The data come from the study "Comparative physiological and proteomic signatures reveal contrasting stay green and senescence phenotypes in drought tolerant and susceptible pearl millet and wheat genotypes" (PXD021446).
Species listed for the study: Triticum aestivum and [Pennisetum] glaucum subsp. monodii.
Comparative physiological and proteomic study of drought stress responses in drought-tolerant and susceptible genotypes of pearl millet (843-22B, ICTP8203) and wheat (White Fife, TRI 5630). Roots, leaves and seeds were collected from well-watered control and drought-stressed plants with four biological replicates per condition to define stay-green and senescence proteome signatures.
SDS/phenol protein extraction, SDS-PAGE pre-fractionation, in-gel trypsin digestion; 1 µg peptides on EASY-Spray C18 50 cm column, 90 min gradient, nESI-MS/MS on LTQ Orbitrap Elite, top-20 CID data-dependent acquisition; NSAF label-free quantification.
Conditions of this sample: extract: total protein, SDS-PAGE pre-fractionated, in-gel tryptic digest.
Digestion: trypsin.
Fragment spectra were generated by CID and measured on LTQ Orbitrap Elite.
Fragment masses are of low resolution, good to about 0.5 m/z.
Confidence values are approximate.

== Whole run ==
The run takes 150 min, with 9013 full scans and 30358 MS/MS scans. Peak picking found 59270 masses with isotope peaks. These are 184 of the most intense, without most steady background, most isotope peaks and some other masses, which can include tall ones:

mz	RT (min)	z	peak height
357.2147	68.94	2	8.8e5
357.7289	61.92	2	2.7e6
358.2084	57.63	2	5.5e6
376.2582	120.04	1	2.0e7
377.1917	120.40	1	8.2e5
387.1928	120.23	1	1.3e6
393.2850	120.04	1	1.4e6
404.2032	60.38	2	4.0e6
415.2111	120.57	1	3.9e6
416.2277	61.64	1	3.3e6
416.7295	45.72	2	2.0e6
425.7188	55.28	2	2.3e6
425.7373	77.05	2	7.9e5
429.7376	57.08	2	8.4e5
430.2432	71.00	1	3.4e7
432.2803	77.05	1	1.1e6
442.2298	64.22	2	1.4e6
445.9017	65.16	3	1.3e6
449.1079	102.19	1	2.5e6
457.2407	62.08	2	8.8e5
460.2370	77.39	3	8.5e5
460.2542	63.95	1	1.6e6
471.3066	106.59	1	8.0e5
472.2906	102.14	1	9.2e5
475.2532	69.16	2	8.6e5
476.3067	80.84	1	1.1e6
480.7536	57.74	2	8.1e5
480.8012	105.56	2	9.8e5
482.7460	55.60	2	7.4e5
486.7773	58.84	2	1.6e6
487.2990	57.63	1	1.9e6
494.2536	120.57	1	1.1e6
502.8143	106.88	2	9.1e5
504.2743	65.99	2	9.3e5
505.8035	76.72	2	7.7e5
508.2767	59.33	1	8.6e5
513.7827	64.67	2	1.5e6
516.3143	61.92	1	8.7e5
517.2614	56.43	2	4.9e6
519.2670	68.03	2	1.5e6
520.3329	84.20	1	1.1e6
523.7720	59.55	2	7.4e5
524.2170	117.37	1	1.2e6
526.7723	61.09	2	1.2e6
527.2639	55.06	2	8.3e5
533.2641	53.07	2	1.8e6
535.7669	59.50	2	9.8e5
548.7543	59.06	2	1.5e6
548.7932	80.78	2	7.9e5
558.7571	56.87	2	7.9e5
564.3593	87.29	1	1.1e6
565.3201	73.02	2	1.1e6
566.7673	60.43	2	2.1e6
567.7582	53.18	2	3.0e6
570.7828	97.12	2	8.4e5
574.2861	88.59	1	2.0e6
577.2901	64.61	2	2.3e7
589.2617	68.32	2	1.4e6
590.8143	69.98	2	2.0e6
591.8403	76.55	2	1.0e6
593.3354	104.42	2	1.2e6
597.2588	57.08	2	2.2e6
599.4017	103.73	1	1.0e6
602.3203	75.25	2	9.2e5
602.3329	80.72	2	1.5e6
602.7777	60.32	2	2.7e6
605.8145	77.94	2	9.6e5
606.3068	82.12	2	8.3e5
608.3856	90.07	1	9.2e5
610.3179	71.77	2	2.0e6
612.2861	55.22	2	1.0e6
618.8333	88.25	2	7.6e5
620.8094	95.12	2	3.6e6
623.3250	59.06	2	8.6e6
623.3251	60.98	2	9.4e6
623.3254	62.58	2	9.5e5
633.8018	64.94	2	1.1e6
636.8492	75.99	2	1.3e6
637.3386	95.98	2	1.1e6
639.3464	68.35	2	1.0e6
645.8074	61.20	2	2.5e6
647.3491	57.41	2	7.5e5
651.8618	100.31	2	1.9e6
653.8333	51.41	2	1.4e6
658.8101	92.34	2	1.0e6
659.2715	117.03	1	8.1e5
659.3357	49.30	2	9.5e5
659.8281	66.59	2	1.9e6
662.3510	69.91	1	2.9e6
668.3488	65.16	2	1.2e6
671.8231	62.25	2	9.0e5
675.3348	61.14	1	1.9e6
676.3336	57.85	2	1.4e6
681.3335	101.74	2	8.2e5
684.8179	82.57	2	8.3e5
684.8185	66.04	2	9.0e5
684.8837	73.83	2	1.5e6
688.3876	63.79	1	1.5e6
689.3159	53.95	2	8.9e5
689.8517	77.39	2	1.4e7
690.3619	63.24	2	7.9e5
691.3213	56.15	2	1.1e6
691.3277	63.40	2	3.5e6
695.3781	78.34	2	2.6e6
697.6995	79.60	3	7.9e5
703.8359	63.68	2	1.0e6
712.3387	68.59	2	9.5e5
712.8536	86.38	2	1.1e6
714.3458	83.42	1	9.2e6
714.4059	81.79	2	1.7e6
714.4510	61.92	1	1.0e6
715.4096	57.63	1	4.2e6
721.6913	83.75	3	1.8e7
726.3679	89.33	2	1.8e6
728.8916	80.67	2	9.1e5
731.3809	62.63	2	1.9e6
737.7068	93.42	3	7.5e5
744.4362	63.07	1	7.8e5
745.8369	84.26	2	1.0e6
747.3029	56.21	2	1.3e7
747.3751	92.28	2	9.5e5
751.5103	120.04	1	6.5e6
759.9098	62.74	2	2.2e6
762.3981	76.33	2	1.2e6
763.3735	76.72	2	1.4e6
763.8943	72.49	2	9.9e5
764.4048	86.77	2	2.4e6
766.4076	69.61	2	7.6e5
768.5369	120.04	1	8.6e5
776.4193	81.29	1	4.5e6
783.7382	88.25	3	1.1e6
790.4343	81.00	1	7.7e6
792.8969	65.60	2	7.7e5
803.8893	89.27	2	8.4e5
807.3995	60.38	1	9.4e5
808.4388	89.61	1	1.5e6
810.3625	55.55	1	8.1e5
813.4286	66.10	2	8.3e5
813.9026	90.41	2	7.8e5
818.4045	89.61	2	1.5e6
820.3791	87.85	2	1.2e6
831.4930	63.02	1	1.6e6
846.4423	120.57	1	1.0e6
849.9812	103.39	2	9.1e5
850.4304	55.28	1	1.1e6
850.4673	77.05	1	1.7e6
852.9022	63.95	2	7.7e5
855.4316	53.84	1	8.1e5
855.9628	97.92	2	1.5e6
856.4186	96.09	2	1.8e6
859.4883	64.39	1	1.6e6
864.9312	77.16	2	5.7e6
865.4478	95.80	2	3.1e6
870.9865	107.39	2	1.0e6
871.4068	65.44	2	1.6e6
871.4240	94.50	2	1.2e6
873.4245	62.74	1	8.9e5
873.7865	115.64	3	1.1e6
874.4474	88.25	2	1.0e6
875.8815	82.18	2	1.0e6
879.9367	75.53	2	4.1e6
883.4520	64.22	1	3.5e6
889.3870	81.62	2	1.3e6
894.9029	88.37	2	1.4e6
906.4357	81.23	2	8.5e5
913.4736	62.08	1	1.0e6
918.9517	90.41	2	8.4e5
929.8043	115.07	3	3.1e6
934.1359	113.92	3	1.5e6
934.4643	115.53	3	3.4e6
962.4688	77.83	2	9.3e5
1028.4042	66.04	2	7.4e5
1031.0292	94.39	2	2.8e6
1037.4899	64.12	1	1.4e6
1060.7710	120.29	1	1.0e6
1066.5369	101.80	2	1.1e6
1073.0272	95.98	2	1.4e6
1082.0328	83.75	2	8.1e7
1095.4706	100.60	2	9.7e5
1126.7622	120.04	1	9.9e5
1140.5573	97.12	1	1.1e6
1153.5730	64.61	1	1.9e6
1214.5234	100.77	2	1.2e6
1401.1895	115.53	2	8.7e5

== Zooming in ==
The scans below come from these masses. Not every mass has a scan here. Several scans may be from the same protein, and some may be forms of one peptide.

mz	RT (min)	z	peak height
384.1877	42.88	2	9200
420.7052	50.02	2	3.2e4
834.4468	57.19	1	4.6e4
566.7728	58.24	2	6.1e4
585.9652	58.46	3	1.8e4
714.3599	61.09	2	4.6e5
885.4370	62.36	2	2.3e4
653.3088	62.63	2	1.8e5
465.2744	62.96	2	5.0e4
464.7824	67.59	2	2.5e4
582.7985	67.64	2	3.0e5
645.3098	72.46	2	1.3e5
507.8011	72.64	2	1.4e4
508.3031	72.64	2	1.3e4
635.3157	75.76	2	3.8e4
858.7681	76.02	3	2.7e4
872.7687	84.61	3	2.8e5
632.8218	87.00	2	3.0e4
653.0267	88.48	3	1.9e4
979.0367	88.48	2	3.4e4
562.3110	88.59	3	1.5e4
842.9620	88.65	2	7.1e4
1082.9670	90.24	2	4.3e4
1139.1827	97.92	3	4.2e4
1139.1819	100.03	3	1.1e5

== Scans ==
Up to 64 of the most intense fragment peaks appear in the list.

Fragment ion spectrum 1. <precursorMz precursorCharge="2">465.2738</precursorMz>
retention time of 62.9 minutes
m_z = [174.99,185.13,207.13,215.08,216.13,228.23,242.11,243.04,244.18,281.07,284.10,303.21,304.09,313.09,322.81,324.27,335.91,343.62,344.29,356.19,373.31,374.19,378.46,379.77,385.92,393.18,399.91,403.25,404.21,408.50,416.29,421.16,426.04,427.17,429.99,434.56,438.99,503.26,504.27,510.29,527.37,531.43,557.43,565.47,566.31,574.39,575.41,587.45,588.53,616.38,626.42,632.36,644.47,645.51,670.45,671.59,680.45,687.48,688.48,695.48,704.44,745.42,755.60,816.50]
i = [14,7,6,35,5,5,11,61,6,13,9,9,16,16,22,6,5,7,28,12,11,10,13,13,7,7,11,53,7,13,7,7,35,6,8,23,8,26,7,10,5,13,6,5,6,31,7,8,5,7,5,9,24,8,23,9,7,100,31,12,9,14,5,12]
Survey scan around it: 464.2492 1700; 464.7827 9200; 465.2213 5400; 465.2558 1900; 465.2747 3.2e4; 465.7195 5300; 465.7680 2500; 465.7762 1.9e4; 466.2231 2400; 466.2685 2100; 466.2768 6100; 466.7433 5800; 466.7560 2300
What each peak is: y1 +R (174.99) | y2 +E (304.09) | y3 +V (403.25) | y4 +K(carb) (574.39) | y5 +L (687.48) | y5^2+ (344.29) | y6 +E (816.50) | b2 +IE (243.04) | b3 +L (356.19) | b4 +K(carb) (527.37) | b5 +V (626.42) | b6 +E (755.60) | y4-17 (557.43) | y5-17 (670.45) | b4-17 (510.29) | a2 (215.08) | y3 iso1 (404.21) | y4 iso1 (575.41) | y5-17 iso1 (671.59) | y5 iso1 (688.48)
Suggested sequence: IELK(carb)VER
Conf.: 90%
From: asparagine--tRNA ligase (LOC123180473, A0A3B5ZQ29, Triticum aestivum)

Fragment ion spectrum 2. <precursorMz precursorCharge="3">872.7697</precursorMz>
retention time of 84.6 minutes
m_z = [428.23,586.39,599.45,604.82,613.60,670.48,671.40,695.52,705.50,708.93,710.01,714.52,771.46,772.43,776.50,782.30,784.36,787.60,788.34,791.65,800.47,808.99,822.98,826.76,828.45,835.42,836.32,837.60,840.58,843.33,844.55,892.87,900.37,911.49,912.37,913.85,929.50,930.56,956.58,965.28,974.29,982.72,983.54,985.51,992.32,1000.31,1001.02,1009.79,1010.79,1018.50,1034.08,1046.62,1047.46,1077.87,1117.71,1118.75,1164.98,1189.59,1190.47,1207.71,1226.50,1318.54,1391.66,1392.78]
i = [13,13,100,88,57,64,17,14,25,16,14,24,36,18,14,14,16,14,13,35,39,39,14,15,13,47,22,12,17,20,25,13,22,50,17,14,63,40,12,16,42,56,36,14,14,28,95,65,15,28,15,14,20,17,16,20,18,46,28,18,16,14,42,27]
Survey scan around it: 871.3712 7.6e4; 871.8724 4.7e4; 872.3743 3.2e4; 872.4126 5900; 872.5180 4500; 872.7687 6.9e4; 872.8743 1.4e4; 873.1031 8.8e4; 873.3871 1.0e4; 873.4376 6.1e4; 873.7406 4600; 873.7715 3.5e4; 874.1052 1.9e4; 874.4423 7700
What each peak is: y5 (599.45) | y6 +A (670.48) | y7 +T (771.46) | y9 +GT (929.50) | y13^2+ (613.60) | y15^2+ +SD (714.52) | y20^3+ (695.52) | b7 (776.50) | b9 +EL (1018.50) | b10 +K(carb) (1189.59) | b12 +SD (1391.66) | b15^2+ +PGA (808.99) | b16^2+ +A (844.55) | b19^2+ +GTT (974.29) | b20^2+ +A (1009.79) | y15-18^2+ (705.50) | b4-18 (428.23) | b16-18^2+ (835.42) | y6 iso1 (671.40) | y7 iso1 (772.43) | y9 iso1 (930.56) | b10 iso1 (1190.47) | b12 iso1 (1392.78)
Suggested sequence: GFLQSDQELK(carb)SDPGAAGTTAPIVDR
Conf.: 40%
From: Peroxidase (CFC21_099336, A0A9R1LYU4, Triticum aestivum), if the peptide is right

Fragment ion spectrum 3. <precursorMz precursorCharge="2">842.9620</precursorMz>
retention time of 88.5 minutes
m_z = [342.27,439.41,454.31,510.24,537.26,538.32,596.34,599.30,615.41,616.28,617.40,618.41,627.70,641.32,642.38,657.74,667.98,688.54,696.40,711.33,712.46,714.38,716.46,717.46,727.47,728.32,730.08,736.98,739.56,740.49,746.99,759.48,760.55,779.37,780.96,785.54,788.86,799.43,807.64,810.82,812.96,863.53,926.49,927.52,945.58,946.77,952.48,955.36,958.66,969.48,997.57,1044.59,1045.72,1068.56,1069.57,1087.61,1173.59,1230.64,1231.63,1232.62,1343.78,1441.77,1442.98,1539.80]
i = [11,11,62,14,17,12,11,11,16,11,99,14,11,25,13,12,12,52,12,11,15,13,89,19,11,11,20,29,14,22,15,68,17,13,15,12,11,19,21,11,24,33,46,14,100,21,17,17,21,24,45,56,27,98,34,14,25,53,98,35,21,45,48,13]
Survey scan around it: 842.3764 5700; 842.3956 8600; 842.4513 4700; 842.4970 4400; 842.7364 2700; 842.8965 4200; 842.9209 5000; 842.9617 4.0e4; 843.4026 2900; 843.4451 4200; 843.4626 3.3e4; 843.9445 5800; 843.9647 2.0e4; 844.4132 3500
What each peak is: y4 (454.31) | y5 +Y (617.40) | y6 +A (688.54) | y7 +A (759.48) | y9 +DA (945.58) | y10 +V (1044.59) | y11 +E (1173.59) | y12 +G (1230.64) | y13 +L (1343.78) | y14^2+ +E (736.98) | b3 +VIE (342.27) | b6 +LGE (641.32) | b7 +V (740.49) | b9 +DA (926.49) | b10 +A (997.57) | b11 +A (1068.56) | b12 +Y (1231.63) | b14 +PL (1441.77) | y5-18 (599.30) | a7 (712.46) | y5 iso1 (618.41) | b6 iso1 (642.38) | y7 iso1 (760.55) | y9 iso1 (946.77) | y10 iso1 (1045.72) | b11 iso1 (1069.57) | b12 iso1 (1232.62)
Suggested sequence: VIELGEVDAAAYPLPK
Conf.: 99%
From: asparagine--tRNA ligase (LOC123180473, A0A3B5ZQ29, Triticum aestivum)

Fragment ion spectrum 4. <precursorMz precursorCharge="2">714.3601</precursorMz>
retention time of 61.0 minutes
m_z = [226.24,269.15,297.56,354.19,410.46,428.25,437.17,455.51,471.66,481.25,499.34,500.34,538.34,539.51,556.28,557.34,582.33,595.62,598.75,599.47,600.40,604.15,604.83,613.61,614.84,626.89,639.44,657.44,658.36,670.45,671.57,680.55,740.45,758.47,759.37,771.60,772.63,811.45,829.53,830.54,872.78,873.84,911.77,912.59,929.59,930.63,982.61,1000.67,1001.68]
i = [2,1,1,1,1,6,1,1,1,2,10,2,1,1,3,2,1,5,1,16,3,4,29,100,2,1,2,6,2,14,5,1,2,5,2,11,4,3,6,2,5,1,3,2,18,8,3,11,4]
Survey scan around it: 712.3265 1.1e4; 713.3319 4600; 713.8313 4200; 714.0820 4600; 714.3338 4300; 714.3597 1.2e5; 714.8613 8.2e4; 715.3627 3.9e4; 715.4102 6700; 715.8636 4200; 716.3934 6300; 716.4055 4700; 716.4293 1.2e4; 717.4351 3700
What each peak is: y5 (599.47) | y6 +A (670.45) | y7 +T (771.60) | y9 +GT (929.59) | y10 +A (1000.67) | y13^2+ +PGA (613.61) | b5 (428.25) | b6 +A (499.34) | b7 +G (556.28) | b8 +T (657.44) | b9 +T (758.47) | b10 +A (829.53) | y10-18 (982.61) | b6-18 (481.25) | b8-18 (639.44) | b9-18 (740.45) | b10-18 (811.45) | b6 iso1 (500.34) | y5 iso1 (600.40) | b8 iso1 (658.36) | y6 iso1 (671.57) | b9 iso1 (759.37) | y7 iso1 (772.63) | b10 iso1 (830.54) | y9 iso1 (930.63) | y10 iso1 (1001.68)
Suggested sequence: SDPGAAGTTAPIVDR
Conf.: 99%
From: Peroxidase (CFC21_099336, A0A9R1LYU4, Triticum aestivum)

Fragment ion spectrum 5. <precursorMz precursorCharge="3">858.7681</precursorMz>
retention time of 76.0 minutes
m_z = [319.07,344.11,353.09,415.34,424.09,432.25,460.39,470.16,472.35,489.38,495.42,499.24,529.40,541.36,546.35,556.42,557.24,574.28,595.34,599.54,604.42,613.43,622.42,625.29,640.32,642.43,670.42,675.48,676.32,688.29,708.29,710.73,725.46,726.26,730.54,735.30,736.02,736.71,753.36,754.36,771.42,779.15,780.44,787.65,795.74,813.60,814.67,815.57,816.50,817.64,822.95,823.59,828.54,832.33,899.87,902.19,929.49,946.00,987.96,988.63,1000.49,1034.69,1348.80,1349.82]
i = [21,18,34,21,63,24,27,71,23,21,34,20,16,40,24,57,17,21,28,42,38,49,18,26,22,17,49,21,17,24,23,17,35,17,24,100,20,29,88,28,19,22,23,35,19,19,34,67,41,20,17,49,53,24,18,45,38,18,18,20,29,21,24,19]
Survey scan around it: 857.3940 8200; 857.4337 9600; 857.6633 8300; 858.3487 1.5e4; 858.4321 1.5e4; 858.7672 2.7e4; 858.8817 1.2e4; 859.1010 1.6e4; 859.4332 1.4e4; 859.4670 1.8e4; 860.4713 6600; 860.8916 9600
What each peak is: y5 (599.54) | y6 +A (670.42) | y7 +T (771.42) | y9 +GT (929.49) | y13^2+ (613.43) | y18^2+ (899.87) | b12 (1348.80) | b15^2+ +PGA (787.65) | b16^2+ +A (822.95) | b18^2+ +GT (902.19) | b20^2+ +TA (987.96) | y10 or b9-18 (1000.49) | b12 iso1 (1349.82)
Suggested sequence: GFLQSDQELKSDPGAAGTTAPIVDR isolated at M+1
Conf.: 90%
From: Peroxidase (CFC21_099336, A0A9R1LYU4, Triticum aestivum)

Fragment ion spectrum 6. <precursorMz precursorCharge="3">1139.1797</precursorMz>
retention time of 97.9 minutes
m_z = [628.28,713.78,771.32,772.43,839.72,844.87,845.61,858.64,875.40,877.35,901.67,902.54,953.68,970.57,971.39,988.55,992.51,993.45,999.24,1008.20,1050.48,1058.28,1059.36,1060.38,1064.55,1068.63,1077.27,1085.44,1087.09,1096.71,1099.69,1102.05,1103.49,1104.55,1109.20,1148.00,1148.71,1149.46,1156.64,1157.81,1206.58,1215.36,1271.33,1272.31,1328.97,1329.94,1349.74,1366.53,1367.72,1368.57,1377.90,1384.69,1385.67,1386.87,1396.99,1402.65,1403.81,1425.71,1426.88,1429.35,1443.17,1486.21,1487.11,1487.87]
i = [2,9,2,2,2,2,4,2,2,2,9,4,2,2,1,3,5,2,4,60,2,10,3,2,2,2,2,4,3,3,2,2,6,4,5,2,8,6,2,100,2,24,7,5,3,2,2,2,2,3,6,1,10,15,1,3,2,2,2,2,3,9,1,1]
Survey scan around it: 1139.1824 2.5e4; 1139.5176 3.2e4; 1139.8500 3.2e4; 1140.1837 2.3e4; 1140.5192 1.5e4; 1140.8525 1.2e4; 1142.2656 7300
What each peak is: y8 (992.51) | y11 +RN(deam)Y (1426.88) | y11^2+ (713.78) | y16^2+ (1008.20) | y17^2+ +T (1058.28) | y18^2+ +T (1109.20) | y19^2+ +P (1157.81) | y20^2+ +D (1215.36) | y25^2+ (1486.21) | b7-17 (628.28) | b11-17 (1085.44) | y8 iso1 (993.45)
Suggested sequence: NGDGTSLNDLDPTTPDNFDRN(deam)YFTNLEVNR
Conf.: 35%
Other possibilities: NGDGTSLNDLDPTTPDNFDRNYFTN(deam)LEVNR (confidence 25%); NGDGTSLNDLDPTTPDNFDRNYFTNLEVN(deam)R (confidence 25%)
From: Peroxidase (CFC21_099336, A0A9R1LYU4, Triticum aestivum)

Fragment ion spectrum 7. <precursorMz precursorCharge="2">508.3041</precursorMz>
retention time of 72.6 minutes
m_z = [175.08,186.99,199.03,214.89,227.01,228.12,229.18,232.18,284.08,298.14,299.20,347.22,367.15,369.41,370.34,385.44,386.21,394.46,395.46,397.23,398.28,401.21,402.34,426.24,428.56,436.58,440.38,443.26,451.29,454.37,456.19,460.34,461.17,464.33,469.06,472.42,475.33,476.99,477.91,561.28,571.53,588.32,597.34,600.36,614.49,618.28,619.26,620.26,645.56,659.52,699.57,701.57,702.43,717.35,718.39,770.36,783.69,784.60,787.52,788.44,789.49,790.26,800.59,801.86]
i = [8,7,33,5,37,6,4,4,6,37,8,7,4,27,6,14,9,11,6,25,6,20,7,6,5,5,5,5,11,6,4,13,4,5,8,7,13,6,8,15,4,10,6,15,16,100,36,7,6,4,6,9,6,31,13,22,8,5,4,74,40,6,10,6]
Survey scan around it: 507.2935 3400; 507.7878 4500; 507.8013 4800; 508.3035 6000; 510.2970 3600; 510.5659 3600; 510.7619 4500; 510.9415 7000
What each peak is: y1 +R (175.08) | y2 +G (232.18) | y3 +D (347.22) | y4 +L (460.34) | y5 +T (561.28) | y6 +G (618.28) | y7 +V (717.35) | y8 +A (788.44) | y9^2+ +L (451.29) | b2 +LL (227.01) | b3 +A (298.14) | b4 +V (397.23) | b5 +G (454.37) | y4-17 (443.26) | y6-18 (600.36) | y8-18 (770.36) | a2 (199.03) | a5 (426.24) | b4 iso1 (398.28) | y4 iso1 (461.17) | y6 iso1 (619.26) | y7 iso1 (718.39) | y8 iso1 (789.49)
Suggested sequence: LLAVGTLDGR isolated at M+1
Conf.: 99%
From: Anaphase-promoting complex subunit 4-like WD40 domain-containing protein (CAMPLR22A2D_LOCUS702, A0A7H4LBX0, Triticum aestivum)

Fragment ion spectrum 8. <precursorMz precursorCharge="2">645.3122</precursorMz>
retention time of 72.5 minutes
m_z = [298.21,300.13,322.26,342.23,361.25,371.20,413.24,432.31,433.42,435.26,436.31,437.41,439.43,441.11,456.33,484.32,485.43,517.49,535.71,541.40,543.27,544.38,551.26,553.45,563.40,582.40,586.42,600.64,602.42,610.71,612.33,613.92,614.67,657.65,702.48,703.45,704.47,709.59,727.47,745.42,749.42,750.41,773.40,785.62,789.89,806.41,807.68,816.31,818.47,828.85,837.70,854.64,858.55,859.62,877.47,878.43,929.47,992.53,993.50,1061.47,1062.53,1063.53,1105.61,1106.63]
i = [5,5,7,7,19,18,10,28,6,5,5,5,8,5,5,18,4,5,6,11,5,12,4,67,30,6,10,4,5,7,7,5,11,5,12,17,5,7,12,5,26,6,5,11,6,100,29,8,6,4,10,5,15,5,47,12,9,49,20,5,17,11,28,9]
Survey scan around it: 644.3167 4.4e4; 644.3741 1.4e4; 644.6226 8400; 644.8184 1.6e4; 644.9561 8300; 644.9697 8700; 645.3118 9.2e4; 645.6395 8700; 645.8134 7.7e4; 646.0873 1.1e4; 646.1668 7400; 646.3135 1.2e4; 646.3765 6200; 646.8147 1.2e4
What each peak is: y3 +GER (361.25) | y4 +A (432.31) | y5 +M (563.40) | y7 +DA (749.42) | y8 +G (806.41) | y9 +A (877.47) | y9^2+ (439.43) | y10 +D (992.53) | y11 +L (1105.61) | y11^2+ (553.45) | b3 +AIL (298.21) | b4 +D (413.24) | b5 +A (484.32) | b6 +G (541.40) | b8 +DA (727.47) | b9 +M (858.55) | b10 +A (929.47) | y11-18^2+ (544.38) | a5 (456.33) | y4 iso1 (433.42) | b5 iso1 (485.43) | y7 iso1 (750.41) | b9 iso1 (859.62) | y9 iso1 (878.43) | y10 iso1 (993.50) | y11 iso1 (1106.63)
Suggested sequence: AILDAGDAMAGER
Conf.: 99%
From: asparagine--tRNA ligase (LOC123180473, A0A3B5ZQ29, Triticum aestivum)

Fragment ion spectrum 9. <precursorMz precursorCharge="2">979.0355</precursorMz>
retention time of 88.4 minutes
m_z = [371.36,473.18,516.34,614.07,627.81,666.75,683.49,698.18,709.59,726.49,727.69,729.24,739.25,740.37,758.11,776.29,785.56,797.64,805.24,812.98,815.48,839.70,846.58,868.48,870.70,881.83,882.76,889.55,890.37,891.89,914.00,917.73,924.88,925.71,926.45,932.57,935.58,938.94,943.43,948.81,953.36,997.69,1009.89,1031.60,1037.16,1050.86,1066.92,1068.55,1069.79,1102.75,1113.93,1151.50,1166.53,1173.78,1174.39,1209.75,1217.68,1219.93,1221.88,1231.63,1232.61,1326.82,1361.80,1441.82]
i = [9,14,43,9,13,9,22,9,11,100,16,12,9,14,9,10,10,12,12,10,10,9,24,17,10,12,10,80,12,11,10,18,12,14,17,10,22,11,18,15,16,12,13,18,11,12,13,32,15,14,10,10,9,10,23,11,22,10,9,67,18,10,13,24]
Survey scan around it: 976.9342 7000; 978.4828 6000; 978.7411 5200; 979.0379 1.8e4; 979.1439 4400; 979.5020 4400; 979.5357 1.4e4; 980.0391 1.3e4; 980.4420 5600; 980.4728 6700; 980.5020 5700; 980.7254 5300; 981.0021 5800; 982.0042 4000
What each peak is: y4 (516.34) | y6 +PL (726.49) | y7 +Y (889.55) | y9 +AA (1031.60) | y10 +A (1102.75) | y11 +D (1217.68) | b7 (740.37) | b9 +DA (926.45) | b10 +A (997.69) | b11 +A (1068.55) | b12 +Y (1231.63) | b14 +PL (1441.82) | y6 iso1 (727.69) | y7 iso1 (890.37) | b12 iso1 (1232.61)
Suggested sequence: VIELGEVDAAAYPLPK(carb)TK
Conf.: 30%
Other possibilities: VIELGEVDAAAYPLPKTK(carb) (confidence 10%)
From: asparagine--tRNA ligase (LOC123180473, A0A3B5ZQ29, Triticum aestivum), if the peptide is right

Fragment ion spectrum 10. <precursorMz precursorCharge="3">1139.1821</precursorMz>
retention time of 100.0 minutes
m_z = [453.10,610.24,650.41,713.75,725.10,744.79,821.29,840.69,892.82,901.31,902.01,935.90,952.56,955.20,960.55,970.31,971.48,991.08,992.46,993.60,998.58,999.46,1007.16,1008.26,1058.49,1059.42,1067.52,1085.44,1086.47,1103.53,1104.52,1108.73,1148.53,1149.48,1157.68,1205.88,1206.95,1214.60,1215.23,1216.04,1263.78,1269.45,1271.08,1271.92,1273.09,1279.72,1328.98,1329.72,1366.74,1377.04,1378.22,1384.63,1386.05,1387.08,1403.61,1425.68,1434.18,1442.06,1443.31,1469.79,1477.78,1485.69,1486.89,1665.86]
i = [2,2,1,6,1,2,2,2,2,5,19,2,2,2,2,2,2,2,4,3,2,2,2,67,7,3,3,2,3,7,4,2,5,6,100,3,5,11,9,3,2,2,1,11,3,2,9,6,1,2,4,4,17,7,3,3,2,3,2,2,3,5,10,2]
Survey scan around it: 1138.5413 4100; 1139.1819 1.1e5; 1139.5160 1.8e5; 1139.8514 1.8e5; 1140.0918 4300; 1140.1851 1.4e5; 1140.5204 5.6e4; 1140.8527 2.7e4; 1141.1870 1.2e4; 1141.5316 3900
What each peak is: y8 (992.46) | y11 +RNY (1425.68) | y14^2+ +NFD (901.31) | y20^2+ (1214.60) | y22^2+ +DL (1328.98) | y23^2+ +N (1386.05) | y24^2+ +L (1442.06) | y25^2+ +S (1485.69) | b11 (1103.53) | y16-18^2+ (998.58) | b10-18 (970.31) | b11-17 (1086.47) | b10-18 iso1 (971.48) | b11 iso1 (1104.52)
Suggested sequence: N(deam)GDGTSLNDLDPTTPDNFDRNYFTNLEVNR
Conf.: 35%
Other possibilities: NGDGTSLNDLDPTTPDN(deam)FDRNYFTNLEVNR (confidence 25%); NGDGTSLNDLDPTTPDNFDRN(deam)YFTNLEVNR (confidence 20%); NGDGTSLNDLDPTTPDNFDRNYFTN(deam)LEVNR (confidence 10%)
From: Peroxidase (CFC21_099336, A0A9R1LYU4, Triticum aestivum)

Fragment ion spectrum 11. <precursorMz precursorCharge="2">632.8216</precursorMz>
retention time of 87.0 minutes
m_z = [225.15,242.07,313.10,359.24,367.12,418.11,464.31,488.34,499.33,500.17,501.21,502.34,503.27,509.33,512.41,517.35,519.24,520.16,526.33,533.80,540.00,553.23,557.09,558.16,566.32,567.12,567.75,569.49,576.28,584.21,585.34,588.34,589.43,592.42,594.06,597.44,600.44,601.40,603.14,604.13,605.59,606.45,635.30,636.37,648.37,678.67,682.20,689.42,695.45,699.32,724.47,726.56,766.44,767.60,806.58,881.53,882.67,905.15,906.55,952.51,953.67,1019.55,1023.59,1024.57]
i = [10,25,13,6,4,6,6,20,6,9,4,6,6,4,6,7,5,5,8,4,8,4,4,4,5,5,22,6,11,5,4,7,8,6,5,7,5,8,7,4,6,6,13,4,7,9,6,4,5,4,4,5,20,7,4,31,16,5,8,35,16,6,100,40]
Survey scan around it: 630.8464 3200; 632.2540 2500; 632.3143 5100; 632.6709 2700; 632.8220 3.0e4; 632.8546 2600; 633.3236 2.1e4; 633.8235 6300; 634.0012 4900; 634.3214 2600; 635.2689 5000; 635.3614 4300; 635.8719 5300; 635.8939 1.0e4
What each peak is: y3 +LAR (359.24) | y4 +E (488.34) | y5 +F (635.30) | y6 +M (766.44) | y7 +D (881.53) | y8 +A (952.51) | y9 +A (1023.59) | y10^2+ +Q (576.28) | b2 +LQ (242.07) | b3 +A (313.10) | b5 +AD (499.33) | b8 +MFE (906.55) | b9 +L (1019.55) | b2-17 (225.15) | b4-17 (367.12) | y5 iso1 (636.37) | y6 iso1 (767.60) | y7 iso1 (882.67) | y8 iso1 (953.67) | y9 iso1 (1024.57)
Suggested sequence: LQAADMFELAR
Conf.: 99%
From: Ferredoxin--nitrite reductase, chloroplastic (LOC123138457, A0A3B6PRH7, Triticum aestivum)

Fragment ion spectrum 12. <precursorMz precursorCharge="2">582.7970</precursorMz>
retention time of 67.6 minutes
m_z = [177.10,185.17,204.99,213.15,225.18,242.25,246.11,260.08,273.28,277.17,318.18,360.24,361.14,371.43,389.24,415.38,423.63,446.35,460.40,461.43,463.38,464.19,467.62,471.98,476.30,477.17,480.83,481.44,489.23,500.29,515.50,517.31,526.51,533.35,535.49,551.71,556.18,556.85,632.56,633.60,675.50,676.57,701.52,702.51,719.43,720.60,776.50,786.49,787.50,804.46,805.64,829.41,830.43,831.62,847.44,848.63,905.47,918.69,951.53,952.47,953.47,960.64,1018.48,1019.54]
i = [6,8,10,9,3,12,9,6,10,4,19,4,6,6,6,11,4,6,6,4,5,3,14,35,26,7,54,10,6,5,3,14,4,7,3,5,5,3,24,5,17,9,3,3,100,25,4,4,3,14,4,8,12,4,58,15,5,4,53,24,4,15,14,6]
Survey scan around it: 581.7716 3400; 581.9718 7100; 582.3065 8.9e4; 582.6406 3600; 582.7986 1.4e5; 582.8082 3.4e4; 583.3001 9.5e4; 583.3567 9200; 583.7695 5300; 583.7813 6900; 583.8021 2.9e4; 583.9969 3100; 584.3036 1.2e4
What each peak is: y2 +LK (260.08) | y3 +E (389.24) | y4 +Q (517.31) | y6 +SD (719.43) | y6^2+ (360.24) | y7 +Q (847.44) | y8 +L (960.64) | y8^2+ (480.83) | b2 +GF (204.99) | b3 +L (318.18) | b4 +Q (446.35) | b5 +S (533.35) | b7 +DQ (776.50) | b8 +E (905.47) | b9 +L (1018.48) | y2-18 (242.25) | y4-17 (500.29) | y7-18 (829.41) | y7-17 (830.43) | y7-18^2+ (415.38) | y8-18^2+ (471.98) | a2 (177.10) | y6 iso1 (720.60) | y7-17 iso1 (831.62) | y7 iso1 (848.63) | b9 iso1 (1019.54)
Suggested sequence: GFLQSDQELK
Conf.: 99%
From: Peroxidase (CFC21_099336, A0A9R1LYU4, Triticum aestivum)

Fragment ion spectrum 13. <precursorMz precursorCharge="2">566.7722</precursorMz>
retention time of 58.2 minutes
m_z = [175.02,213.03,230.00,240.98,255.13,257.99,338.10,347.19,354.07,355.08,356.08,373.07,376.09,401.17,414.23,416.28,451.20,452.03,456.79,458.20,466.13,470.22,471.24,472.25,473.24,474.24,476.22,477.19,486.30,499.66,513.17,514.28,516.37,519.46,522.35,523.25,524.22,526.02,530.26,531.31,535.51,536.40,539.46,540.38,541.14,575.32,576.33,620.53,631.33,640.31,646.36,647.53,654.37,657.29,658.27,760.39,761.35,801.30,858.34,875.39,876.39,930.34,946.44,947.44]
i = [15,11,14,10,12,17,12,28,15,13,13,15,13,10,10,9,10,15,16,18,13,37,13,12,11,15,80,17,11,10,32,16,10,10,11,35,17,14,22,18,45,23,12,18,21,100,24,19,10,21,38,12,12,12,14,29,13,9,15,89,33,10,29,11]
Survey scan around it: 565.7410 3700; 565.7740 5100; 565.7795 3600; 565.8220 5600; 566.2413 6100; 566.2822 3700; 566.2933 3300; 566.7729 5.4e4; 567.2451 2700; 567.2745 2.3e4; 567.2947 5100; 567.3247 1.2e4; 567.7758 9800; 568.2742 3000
What each peak is: y1 +R (175.02) | y3 +TA (347.19) | y4 +E (476.22) | y5 +V (575.32) | y6 +A (646.36) | y7 +N (760.39) | y8 +D (875.39) | y9 +A (946.44) | b2 +WA (257.99) | b3 +D (373.07) | b6 +NAV (657.29) | y4-18 (458.20) | y8-17 (858.34) | b4-17 (470.22) | b4-17 iso1 (471.24) | y4 iso1 (477.19) | y5 iso1 (576.33) | y6 iso1 (647.53) | y7 iso1 (761.35) | y8 iso1 (876.39) | y9 iso1 (947.44)
Suggested sequence: WADNAVETAR
Conf.: 99%
From: SHSP domain-containing protein (CFC21_014183, A0A9R1DTP4, Triticum aestivum)

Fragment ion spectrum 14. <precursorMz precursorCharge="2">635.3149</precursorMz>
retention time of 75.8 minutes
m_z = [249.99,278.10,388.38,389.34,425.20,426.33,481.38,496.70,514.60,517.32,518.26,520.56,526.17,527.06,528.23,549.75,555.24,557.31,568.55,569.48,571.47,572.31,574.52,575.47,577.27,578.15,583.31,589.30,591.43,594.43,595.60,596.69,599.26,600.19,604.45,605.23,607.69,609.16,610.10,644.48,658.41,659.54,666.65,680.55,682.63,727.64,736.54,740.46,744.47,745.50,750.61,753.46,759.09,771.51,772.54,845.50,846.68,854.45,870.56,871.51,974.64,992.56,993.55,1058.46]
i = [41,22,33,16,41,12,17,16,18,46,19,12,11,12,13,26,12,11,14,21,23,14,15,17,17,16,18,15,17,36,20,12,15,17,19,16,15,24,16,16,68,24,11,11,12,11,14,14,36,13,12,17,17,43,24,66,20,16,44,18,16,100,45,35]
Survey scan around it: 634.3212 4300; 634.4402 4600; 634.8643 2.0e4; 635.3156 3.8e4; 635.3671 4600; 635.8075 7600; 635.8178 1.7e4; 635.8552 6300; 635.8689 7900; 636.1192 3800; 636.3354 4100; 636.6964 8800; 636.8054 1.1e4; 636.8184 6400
What each peak is: y3 +VNR (388.38) | y4 +E (517.32) | y6 +NL (744.47) | y7 +T (845.50) | y8 +F (992.56) | b2 +NY (278.10) | b3 +F (425.20) | b4 +T (526.17) | b6 +NL (753.46) | b3 iso1 (426.33) | y4 iso1 (518.26) | y6 iso1 (745.50) | y7 iso1 (846.68) | y8 iso1 (993.55)
Suggested sequence: NYFTNLEVNR
Conf.: 99%
From: Peroxidase (CFC21_099336, A0A9R1LYU4, Triticum aestivum)

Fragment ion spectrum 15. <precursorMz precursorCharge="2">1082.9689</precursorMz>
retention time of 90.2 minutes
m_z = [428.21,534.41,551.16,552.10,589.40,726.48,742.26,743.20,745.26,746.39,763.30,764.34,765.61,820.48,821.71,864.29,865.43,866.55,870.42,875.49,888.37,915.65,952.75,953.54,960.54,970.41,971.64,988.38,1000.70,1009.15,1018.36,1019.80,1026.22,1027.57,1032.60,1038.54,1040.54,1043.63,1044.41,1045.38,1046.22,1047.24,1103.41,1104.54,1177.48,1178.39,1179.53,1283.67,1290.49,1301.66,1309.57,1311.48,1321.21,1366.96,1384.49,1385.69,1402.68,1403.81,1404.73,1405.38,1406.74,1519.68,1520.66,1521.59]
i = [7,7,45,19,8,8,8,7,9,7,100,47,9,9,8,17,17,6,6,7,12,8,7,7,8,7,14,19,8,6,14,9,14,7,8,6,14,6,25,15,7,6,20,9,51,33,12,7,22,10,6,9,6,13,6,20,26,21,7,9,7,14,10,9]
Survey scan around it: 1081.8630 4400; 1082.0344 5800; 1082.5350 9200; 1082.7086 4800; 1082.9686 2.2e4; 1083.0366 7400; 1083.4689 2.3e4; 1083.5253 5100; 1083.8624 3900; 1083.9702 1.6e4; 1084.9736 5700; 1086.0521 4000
What each peak is: y4 (551.16) | y6 +PD (763.30) | y7 +T (864.29) | y10 +DPT (1177.48) | y10^2+ (589.40) | y11 +L (1290.49) | y12 +D (1405.38) | y13 +N (1519.68) | b9 (875.49) | b10 +L (988.38) | b11 +D (1103.41) | b13 +PT (1301.66) | b14 +T (1402.68) | y6-18 (745.26) | y9-18 (1044.41) | b5-18 (428.21) | b8-18 (742.26) | b10-18 (970.41) | b13-18 (1283.67) | b14-18 (1384.49) | y4 iso1 (552.10) | y6 iso1 (764.34) | y9-18 iso1 (1045.38) | b11 iso1 (1104.54) | y10 iso1 (1178.39) | b14 iso1 (1403.81) | y13 iso1 (1520.66)
Suggested sequence: N(deam)GDGTSLNDLDPTTPDNFDR
Conf.: 80%
From: Peroxidase (CFC21_099336, A0A9R1LYU4, Triticum aestivum), if the peptide is right

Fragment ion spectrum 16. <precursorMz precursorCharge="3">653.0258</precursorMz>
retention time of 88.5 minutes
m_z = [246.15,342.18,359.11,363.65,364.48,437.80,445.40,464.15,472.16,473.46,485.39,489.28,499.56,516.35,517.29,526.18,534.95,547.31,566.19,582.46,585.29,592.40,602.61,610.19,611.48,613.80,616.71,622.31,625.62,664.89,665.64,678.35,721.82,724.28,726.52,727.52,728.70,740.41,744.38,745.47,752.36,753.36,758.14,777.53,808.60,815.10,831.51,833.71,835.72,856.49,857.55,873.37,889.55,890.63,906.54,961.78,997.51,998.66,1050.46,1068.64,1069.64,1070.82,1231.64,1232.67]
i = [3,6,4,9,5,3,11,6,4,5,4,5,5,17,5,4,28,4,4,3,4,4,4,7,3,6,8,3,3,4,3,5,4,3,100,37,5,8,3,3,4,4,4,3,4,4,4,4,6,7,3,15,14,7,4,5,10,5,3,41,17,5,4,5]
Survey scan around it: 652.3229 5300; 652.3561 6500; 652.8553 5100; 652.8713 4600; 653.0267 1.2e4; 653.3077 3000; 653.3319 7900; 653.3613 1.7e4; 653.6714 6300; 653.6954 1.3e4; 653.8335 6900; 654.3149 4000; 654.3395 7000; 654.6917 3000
What each peak is: y4 (516.35) | y6 +PL (726.52) | y6^2+ (363.65) | y7 +Y (889.55) | y7^2+ (445.40) | y15^2+ (808.60) | y16^2+ +E (873.37) | b3 +VIE (342.18) | b7 (740.41) | b10 +DAA (997.51) | b11 +A (1068.64) | b11^2+ (534.95) | b12 +Y (1231.64) | b12^2+ (616.71) | b13^2+ +P (664.89) | y5-18 (611.48) | y4 iso1 (517.29) | y6 iso1 (727.52) | y7 iso1 (890.63) | b10 iso1 (998.66) | b11 iso1 (1069.64)
Suggested sequence: VIELGEVDAAAYPLPK(carb)TK
Conf.: 40%
From: asparagine--tRNA ligase (LOC123180473, A0A3B5ZQ29, Triticum aestivum), if the peptide is right

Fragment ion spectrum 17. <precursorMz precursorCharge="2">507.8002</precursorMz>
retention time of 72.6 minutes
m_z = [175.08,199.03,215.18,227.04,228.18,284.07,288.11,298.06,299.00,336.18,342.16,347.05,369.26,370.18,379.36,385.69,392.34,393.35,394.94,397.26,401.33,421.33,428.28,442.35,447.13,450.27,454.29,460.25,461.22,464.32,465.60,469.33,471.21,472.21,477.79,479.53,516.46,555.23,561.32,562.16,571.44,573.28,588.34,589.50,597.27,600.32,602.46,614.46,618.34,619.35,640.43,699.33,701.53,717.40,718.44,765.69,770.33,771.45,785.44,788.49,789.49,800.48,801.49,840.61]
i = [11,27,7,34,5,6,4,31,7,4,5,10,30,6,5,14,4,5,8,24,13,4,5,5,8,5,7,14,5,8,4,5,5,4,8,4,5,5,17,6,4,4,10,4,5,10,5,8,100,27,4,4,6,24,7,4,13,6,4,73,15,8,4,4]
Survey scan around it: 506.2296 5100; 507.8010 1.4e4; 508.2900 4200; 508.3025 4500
What each peak is: y1 +R (175.08) | y3 +DG (347.05) | y4 +L (460.25) | y5 +T (561.32) | y6 +G (618.34) | y7 +V (717.40) | y8 +A (788.49) | b2 +LL (227.04) | b3 +A (298.06) | b4 +V (397.26) | b5 +G (454.29) | b9 (840.61) | y2-17 (215.18) | y6-18 (600.32) | y7-18 (699.33) | y8-18 (770.33) | y8-18^2+ (385.69) | a2 (199.03) | a4 (369.26) | a7 (640.43) | y4 iso1 (461.22) | y5 iso1 (562.16) | y6 iso1 (619.35) | y7 iso1 (718.44) | y8 iso1 (789.49)
Suggested sequence: LLAVGTLDGR
Conf.: 99%
From: Anaphase-promoting complex subunit 4-like WD40 domain-containing protein (CAMPLR22A2D_LOCUS702, A0A7H4LBX0, Triticum aestivum)

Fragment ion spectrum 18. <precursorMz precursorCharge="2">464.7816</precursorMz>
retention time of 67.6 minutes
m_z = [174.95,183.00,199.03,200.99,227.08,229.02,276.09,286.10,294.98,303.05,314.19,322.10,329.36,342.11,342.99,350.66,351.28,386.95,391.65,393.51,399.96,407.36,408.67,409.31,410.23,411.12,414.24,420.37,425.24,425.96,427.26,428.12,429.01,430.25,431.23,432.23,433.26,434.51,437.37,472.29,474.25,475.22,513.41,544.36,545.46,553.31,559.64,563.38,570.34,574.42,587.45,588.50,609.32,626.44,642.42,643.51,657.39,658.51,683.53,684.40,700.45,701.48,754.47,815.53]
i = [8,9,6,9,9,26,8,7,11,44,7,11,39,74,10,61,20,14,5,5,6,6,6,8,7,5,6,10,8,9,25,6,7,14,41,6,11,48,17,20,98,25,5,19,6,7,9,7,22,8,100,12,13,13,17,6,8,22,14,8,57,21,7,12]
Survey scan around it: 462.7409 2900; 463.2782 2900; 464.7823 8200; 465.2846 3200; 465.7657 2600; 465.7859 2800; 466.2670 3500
What each peak is: y1 +R (174.95) | y2 +Q (303.05) | y3 +K(carb) (474.25) | y4 +L (587.45) | y5 +I (700.45) | y5^2+ (350.66) | y6 +D (815.53) | b2 +LD (229.02) | b3 +I (342.11) | b5 +LK(carb) (626.44) | b6 +Q (754.47) | y2-17 (286.10) | y4-17 (570.34) | b4-18 (437.37) | b5-17 (609.32) | a2 (200.99) | a3 (314.19) | y3 iso1 (475.22) | y4 iso1 (588.50) | y5 iso1 (701.48)
Suggested sequence: LDILK(carb)QR
Conf.: 85%
From: asparagine--tRNA ligase (LOC123180473, A0A3B5ZQ29, Triticum aestivum)

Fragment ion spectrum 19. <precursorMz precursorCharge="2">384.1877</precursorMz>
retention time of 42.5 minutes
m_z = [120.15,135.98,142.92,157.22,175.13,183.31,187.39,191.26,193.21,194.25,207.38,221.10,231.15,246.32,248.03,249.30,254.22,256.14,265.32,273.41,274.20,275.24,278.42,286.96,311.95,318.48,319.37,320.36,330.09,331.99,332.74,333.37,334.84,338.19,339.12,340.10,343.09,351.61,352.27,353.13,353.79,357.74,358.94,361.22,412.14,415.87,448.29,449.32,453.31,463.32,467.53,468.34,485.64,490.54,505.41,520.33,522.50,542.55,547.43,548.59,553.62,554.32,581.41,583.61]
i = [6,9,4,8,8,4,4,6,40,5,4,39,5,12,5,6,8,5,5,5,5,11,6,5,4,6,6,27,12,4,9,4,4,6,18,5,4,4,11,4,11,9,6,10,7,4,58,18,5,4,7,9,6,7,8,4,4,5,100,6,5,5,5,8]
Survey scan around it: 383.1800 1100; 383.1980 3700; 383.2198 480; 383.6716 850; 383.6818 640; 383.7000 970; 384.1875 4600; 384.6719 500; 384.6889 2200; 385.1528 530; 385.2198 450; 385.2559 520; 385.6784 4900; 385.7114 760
What each peak is: y1 +R (175.13) | y2 +A (246.32) | y3 +D (361.22) | y4 +S (448.29) | y5 +V (547.43) | b2 +GY (221.10) | b3 +V (320.36) | a2 (193.21) | Y immonium (135.98) | y4 iso1 (449.32) | y5 iso1 (548.59)
Suggested sequence: GYVSDAR
Conf.: 98%
From: Uncharacterized protein (LOC123131586, A0A3B6NIK3, Triticum aestivum)

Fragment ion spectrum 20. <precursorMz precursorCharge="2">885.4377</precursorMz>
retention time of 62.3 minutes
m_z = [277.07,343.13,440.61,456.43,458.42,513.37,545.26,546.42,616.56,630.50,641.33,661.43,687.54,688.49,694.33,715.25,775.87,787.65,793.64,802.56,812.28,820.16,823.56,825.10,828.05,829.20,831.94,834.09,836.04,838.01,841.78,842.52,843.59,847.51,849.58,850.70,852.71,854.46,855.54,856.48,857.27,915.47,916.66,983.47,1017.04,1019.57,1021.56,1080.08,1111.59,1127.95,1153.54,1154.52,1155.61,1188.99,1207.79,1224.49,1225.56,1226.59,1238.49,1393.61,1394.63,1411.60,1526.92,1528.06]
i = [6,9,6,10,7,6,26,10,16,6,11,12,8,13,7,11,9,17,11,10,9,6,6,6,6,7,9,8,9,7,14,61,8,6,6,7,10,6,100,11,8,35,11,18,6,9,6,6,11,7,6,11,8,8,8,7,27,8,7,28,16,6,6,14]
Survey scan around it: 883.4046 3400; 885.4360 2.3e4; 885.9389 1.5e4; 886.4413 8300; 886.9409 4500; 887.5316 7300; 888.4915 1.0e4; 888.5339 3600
What each peak is: y4 (458.42) | y5 +S (545.26) | y7 +AA (687.54) | y9 +PA (855.54) | y10 +Q (983.47) | y11 +Q (1111.59) | y16^2+ (793.64) | y17^2+ +A (829.20) | b4 (343.13) | b9 (915.47) | b12 +PAA (1154.52) | b13 +A (1225.56) | b15 +SV (1411.60) | b6-18 (513.37) | b7-18 (641.33) | b15-18 (1393.61) | y5 iso1 (546.42) | y9 iso1 (856.48) | b9 iso1 (916.66) | b12 iso1 (1155.61) | b13 iso1 (1226.59)
Suggested sequence: (ac)-AATGTSQQQPAAASVDPK
Conf.: 99%
From: SHSP domain-containing protein (CFC21_014183, A0A9R1DTP4, Triticum aestivum)

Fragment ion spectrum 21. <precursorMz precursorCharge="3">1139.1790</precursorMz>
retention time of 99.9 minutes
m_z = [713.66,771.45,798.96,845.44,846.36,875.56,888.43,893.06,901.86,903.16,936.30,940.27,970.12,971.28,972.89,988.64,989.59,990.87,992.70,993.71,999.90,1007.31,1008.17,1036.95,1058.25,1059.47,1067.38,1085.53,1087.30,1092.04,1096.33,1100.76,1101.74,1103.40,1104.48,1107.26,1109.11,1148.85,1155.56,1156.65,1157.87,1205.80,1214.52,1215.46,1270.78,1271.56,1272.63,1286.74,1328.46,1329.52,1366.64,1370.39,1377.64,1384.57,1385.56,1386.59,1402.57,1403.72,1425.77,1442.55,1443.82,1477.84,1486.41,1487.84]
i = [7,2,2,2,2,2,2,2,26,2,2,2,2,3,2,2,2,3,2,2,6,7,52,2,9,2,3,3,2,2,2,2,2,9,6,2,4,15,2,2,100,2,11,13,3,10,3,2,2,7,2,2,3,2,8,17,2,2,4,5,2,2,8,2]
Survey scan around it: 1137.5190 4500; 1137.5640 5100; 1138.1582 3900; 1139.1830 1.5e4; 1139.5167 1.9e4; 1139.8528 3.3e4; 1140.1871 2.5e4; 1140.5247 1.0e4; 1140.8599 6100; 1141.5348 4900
What each peak is: y8 (992.70) | y9 +Y (1155.56) | y10 +N(deam) (1270.78) | y14^2+ (901.86) | y16^2+ +PD (1008.17) | y17^2+ +T (1058.25) | y18^2+ +T (1109.11) | y19^2+ +P (1157.87) | y20^2+ +D (1215.46) | y21^2+ +L (1271.56) | y23^2+ +ND (1386.59) | y25^2+ +SL (1486.41) | b11-17 (1085.53) | y19-18^2+ or y19-17^2+ (1148.85) | y9 iso1 (1156.65)
Suggested sequence: NGDGTSLNDLDPTTPDNFDRN(deam)YFTNLEVNR
Conf.: 45%
Other possibilities: NGDGTSLNDLDPTTPDNFDRNYFTN(deam)LEVNR (confidence 25%); NGDGTSLNDLDPTTPDNFDRNYFTNLEVN(deam)R (confidence 20%)
From: Peroxidase (CFC21_099336, A0A9R1LYU4, Triticum aestivum)

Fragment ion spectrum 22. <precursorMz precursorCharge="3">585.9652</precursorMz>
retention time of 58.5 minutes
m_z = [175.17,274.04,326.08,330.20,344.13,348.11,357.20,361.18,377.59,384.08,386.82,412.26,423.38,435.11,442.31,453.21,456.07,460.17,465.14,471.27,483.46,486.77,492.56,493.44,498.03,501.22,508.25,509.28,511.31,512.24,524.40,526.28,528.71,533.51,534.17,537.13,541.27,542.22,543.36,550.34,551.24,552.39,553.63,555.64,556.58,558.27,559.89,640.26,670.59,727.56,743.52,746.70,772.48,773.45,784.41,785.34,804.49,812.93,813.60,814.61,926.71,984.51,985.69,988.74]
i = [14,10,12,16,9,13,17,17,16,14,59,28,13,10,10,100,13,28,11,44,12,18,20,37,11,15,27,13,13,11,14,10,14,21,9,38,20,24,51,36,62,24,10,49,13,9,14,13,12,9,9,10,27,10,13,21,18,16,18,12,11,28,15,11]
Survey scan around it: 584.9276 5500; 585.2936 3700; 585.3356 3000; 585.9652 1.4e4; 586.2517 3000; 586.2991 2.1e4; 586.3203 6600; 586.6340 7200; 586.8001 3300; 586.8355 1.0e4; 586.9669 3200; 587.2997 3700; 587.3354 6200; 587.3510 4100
What each peak is: y1 +R (175.17) | y2 +V (274.04) | y4 +GE (460.17) | y7 +PSQ (772.48) | y7^2+ (386.82) | y13^2+ (727.56) | y14^2+ +N (784.41) | y15^2+ +G (812.93) | b9 (984.51) | b10^2+ +P (541.27) | y7 iso1 (773.45) | b9 iso1 (985.69)
Suggested sequence: MGNIRPVTDPSQGEVR
Conf.: 99%
From: Peroxidase (CFC21_099336, A0A9R1LYU4, Triticum aestivum)

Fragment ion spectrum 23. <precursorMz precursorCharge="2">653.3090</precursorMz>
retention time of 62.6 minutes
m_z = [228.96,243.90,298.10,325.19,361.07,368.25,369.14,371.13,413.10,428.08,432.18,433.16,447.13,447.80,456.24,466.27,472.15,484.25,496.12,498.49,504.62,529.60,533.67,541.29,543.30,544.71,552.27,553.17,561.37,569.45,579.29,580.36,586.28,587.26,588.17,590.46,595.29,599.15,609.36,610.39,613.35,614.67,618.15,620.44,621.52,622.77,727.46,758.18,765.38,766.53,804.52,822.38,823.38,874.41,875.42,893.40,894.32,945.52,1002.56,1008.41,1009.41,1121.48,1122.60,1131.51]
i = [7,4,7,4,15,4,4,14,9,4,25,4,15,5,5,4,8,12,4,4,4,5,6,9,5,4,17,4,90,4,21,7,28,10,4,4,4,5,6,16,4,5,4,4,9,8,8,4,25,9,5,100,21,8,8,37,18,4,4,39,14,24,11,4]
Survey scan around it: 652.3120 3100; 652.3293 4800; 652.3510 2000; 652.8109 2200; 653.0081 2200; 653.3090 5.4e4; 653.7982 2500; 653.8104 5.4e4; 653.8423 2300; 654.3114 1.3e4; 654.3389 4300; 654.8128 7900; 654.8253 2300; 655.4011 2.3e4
Against scan 8, the neutral mass is about 15.99 Da heavier. Shared peaks include scan 8's b3, b4, b5, b6, b8, y3 and y4. Shifted by that mass: scan 8's b9 to 874.41, b10 to 945.52, y5 to 579.29, y7 to 765.38, y8 to 822.38.
What each peak is: y3 +GER (361.07) | y4 +A (432.18) | y5 +M(ox) (579.29) | y7 +DA (765.38) | y8 +G (822.38) | y9 +A (893.40) | y9^2+ (447.13) | y10 +D (1008.41) | y11 +L (1121.48) | y11^2+ (561.37) | b3 +AIL (298.10) | b4 +D (413.10) | b5 +A (484.25) | b6 +G (541.29) | b8 +DA (727.46) | b9 +M(ox) (874.41) | b10 +A (945.52) | b11 +G (1002.56) | b12 +E (1131.51) | y11-18^2+ (552.27) | b5-18 (466.27) | a5 (456.24) | y4 iso1 (433.16) | y5 iso1 (580.36) | y7 iso1 (766.53) | y8 iso1 (823.38) | y9 iso1 (894.32) | y10 iso1 (1009.41) | y11 iso1 (1122.60)
Suggested sequence: AILDAGDAM(ox)AGER
Conf.: 99%
From: asparagine--tRNA ligase (LOC123180473, A0A3B5ZQ29, Triticum aestivum)

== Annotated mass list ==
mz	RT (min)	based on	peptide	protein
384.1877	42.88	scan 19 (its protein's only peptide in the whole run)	GYVSDAR	Uncharacterized protein (A0A3B6NIK3) (rests on one peptide)
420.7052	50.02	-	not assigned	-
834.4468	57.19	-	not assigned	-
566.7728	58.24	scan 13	WADNAVETAR	SHSP domain-containing protein (A0A9R1DTP4)
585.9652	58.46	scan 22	MGNIRPVTDPSQGEVR	Peroxidase (A0A9R1LYU4)
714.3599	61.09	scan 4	SDPGAAGTTAPIVDR	Peroxidase (A0A9R1LYU4)
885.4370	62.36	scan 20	(ac)-AATGTSQQQPAAASVDPK	SHSP domain-containing protein (A0A9R1DTP4)
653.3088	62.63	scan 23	AILDAGDAM(ox)AGER	asparagine--tRNA ligase (A0A3B5ZQ29)
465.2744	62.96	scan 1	IELK(carb)VER	asparagine--tRNA ligase (A0A3B5ZQ29)
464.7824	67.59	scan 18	LDILK(carb)QR	asparagine--tRNA ligase (A0A3B5ZQ29)
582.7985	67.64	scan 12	GFLQSDQELK	Peroxidase (A0A9R1LYU4)
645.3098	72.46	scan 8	AILDAGDAMAGER	asparagine--tRNA ligase (A0A3B5ZQ29)
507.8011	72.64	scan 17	LLAVGTLDGR	Anaphase-promoting complex subunit 4-like WD40 domain-containing protein (A0A7H4LBX0)
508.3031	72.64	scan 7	LLAVGTLDGR isolated at M+1	Anaphase-promoting complex subunit 4-like WD40 domain-containing protein (A0A7H4LBX0)
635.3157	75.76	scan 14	NYFTNLEVNR	Peroxidase (A0A9R1LYU4)
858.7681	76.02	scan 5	GFLQSDQELKSDPGAAGTTAPIVDR isolated at M+1	Peroxidase (A0A9R1LYU4)
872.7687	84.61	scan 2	GFLQSDQELK(carb)SDPGAAGTTAPIVDR (only a guess)	Peroxidase (A0A9R1LYU4), if the peptide is right
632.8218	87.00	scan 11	LQAADMFELAR	Ferredoxin--nitrite reductase, chloroplastic (A0A3B6PRH7)
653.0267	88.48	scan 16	VIELGEVDAAAYPLPK(carb)TK (only a guess)	asparagine--tRNA ligase (A0A3B5ZQ29), if the peptide is right
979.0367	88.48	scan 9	VIELGEVDAAAYPLPK(carb)TK (only a guess)	asparagine--tRNA ligase (A0A3B5ZQ29), if the peptide is right
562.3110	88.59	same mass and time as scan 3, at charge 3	VIELGEVDAAAYPLPK	asparagine--tRNA ligase (A0A3B5ZQ29)
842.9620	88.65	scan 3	VIELGEVDAAAYPLPK	asparagine--tRNA ligase (A0A3B5ZQ29)
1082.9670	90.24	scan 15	N(deam)GDGTSLNDLDPTTPDNFDR (uncertain)	Peroxidase (A0A9R1LYU4), if the peptide is right
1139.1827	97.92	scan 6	NGDGTSLNDLDPTTPDNFDRN(deam)YFTNLEVNR (site uncertain)	Peroxidase (A0A9R1LYU4)
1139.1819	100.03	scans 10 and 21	NGDGTSLNDLDPTTPDNFDRN(deam)YFTNLEVNR (site uncertain)	Peroxidase (A0A9R1LYU4)

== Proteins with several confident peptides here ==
- Scans 1, 3, 8, 18 and 23: 4 peptides of asparagine--tRNA ligase (LOC123180473, A0A3B5ZQ29, Triticum aestivum). These scans cover residues 38-50, 120-142 and 500-506 of its 566 residues. Scans 9 and 16 may belong here too.
- Scans 4, 5, 6, 10, 12, 14, 21 and 22: 6 peptides of Peroxidase (CFC21_099336, A0A9R1LYU4, Triticum aestivum). These scans cover residues 250-304 and 323-338 of its 347 residues. Scans 2 and 15 may belong here too.
- Scans 13 and 20: 2 peptides of SHSP domain-containing protein (CFC21_014183, A0A9R1DTP4, Triticum aestivum). These scans cover residues 2-19 and 361-370 of its 396 residues.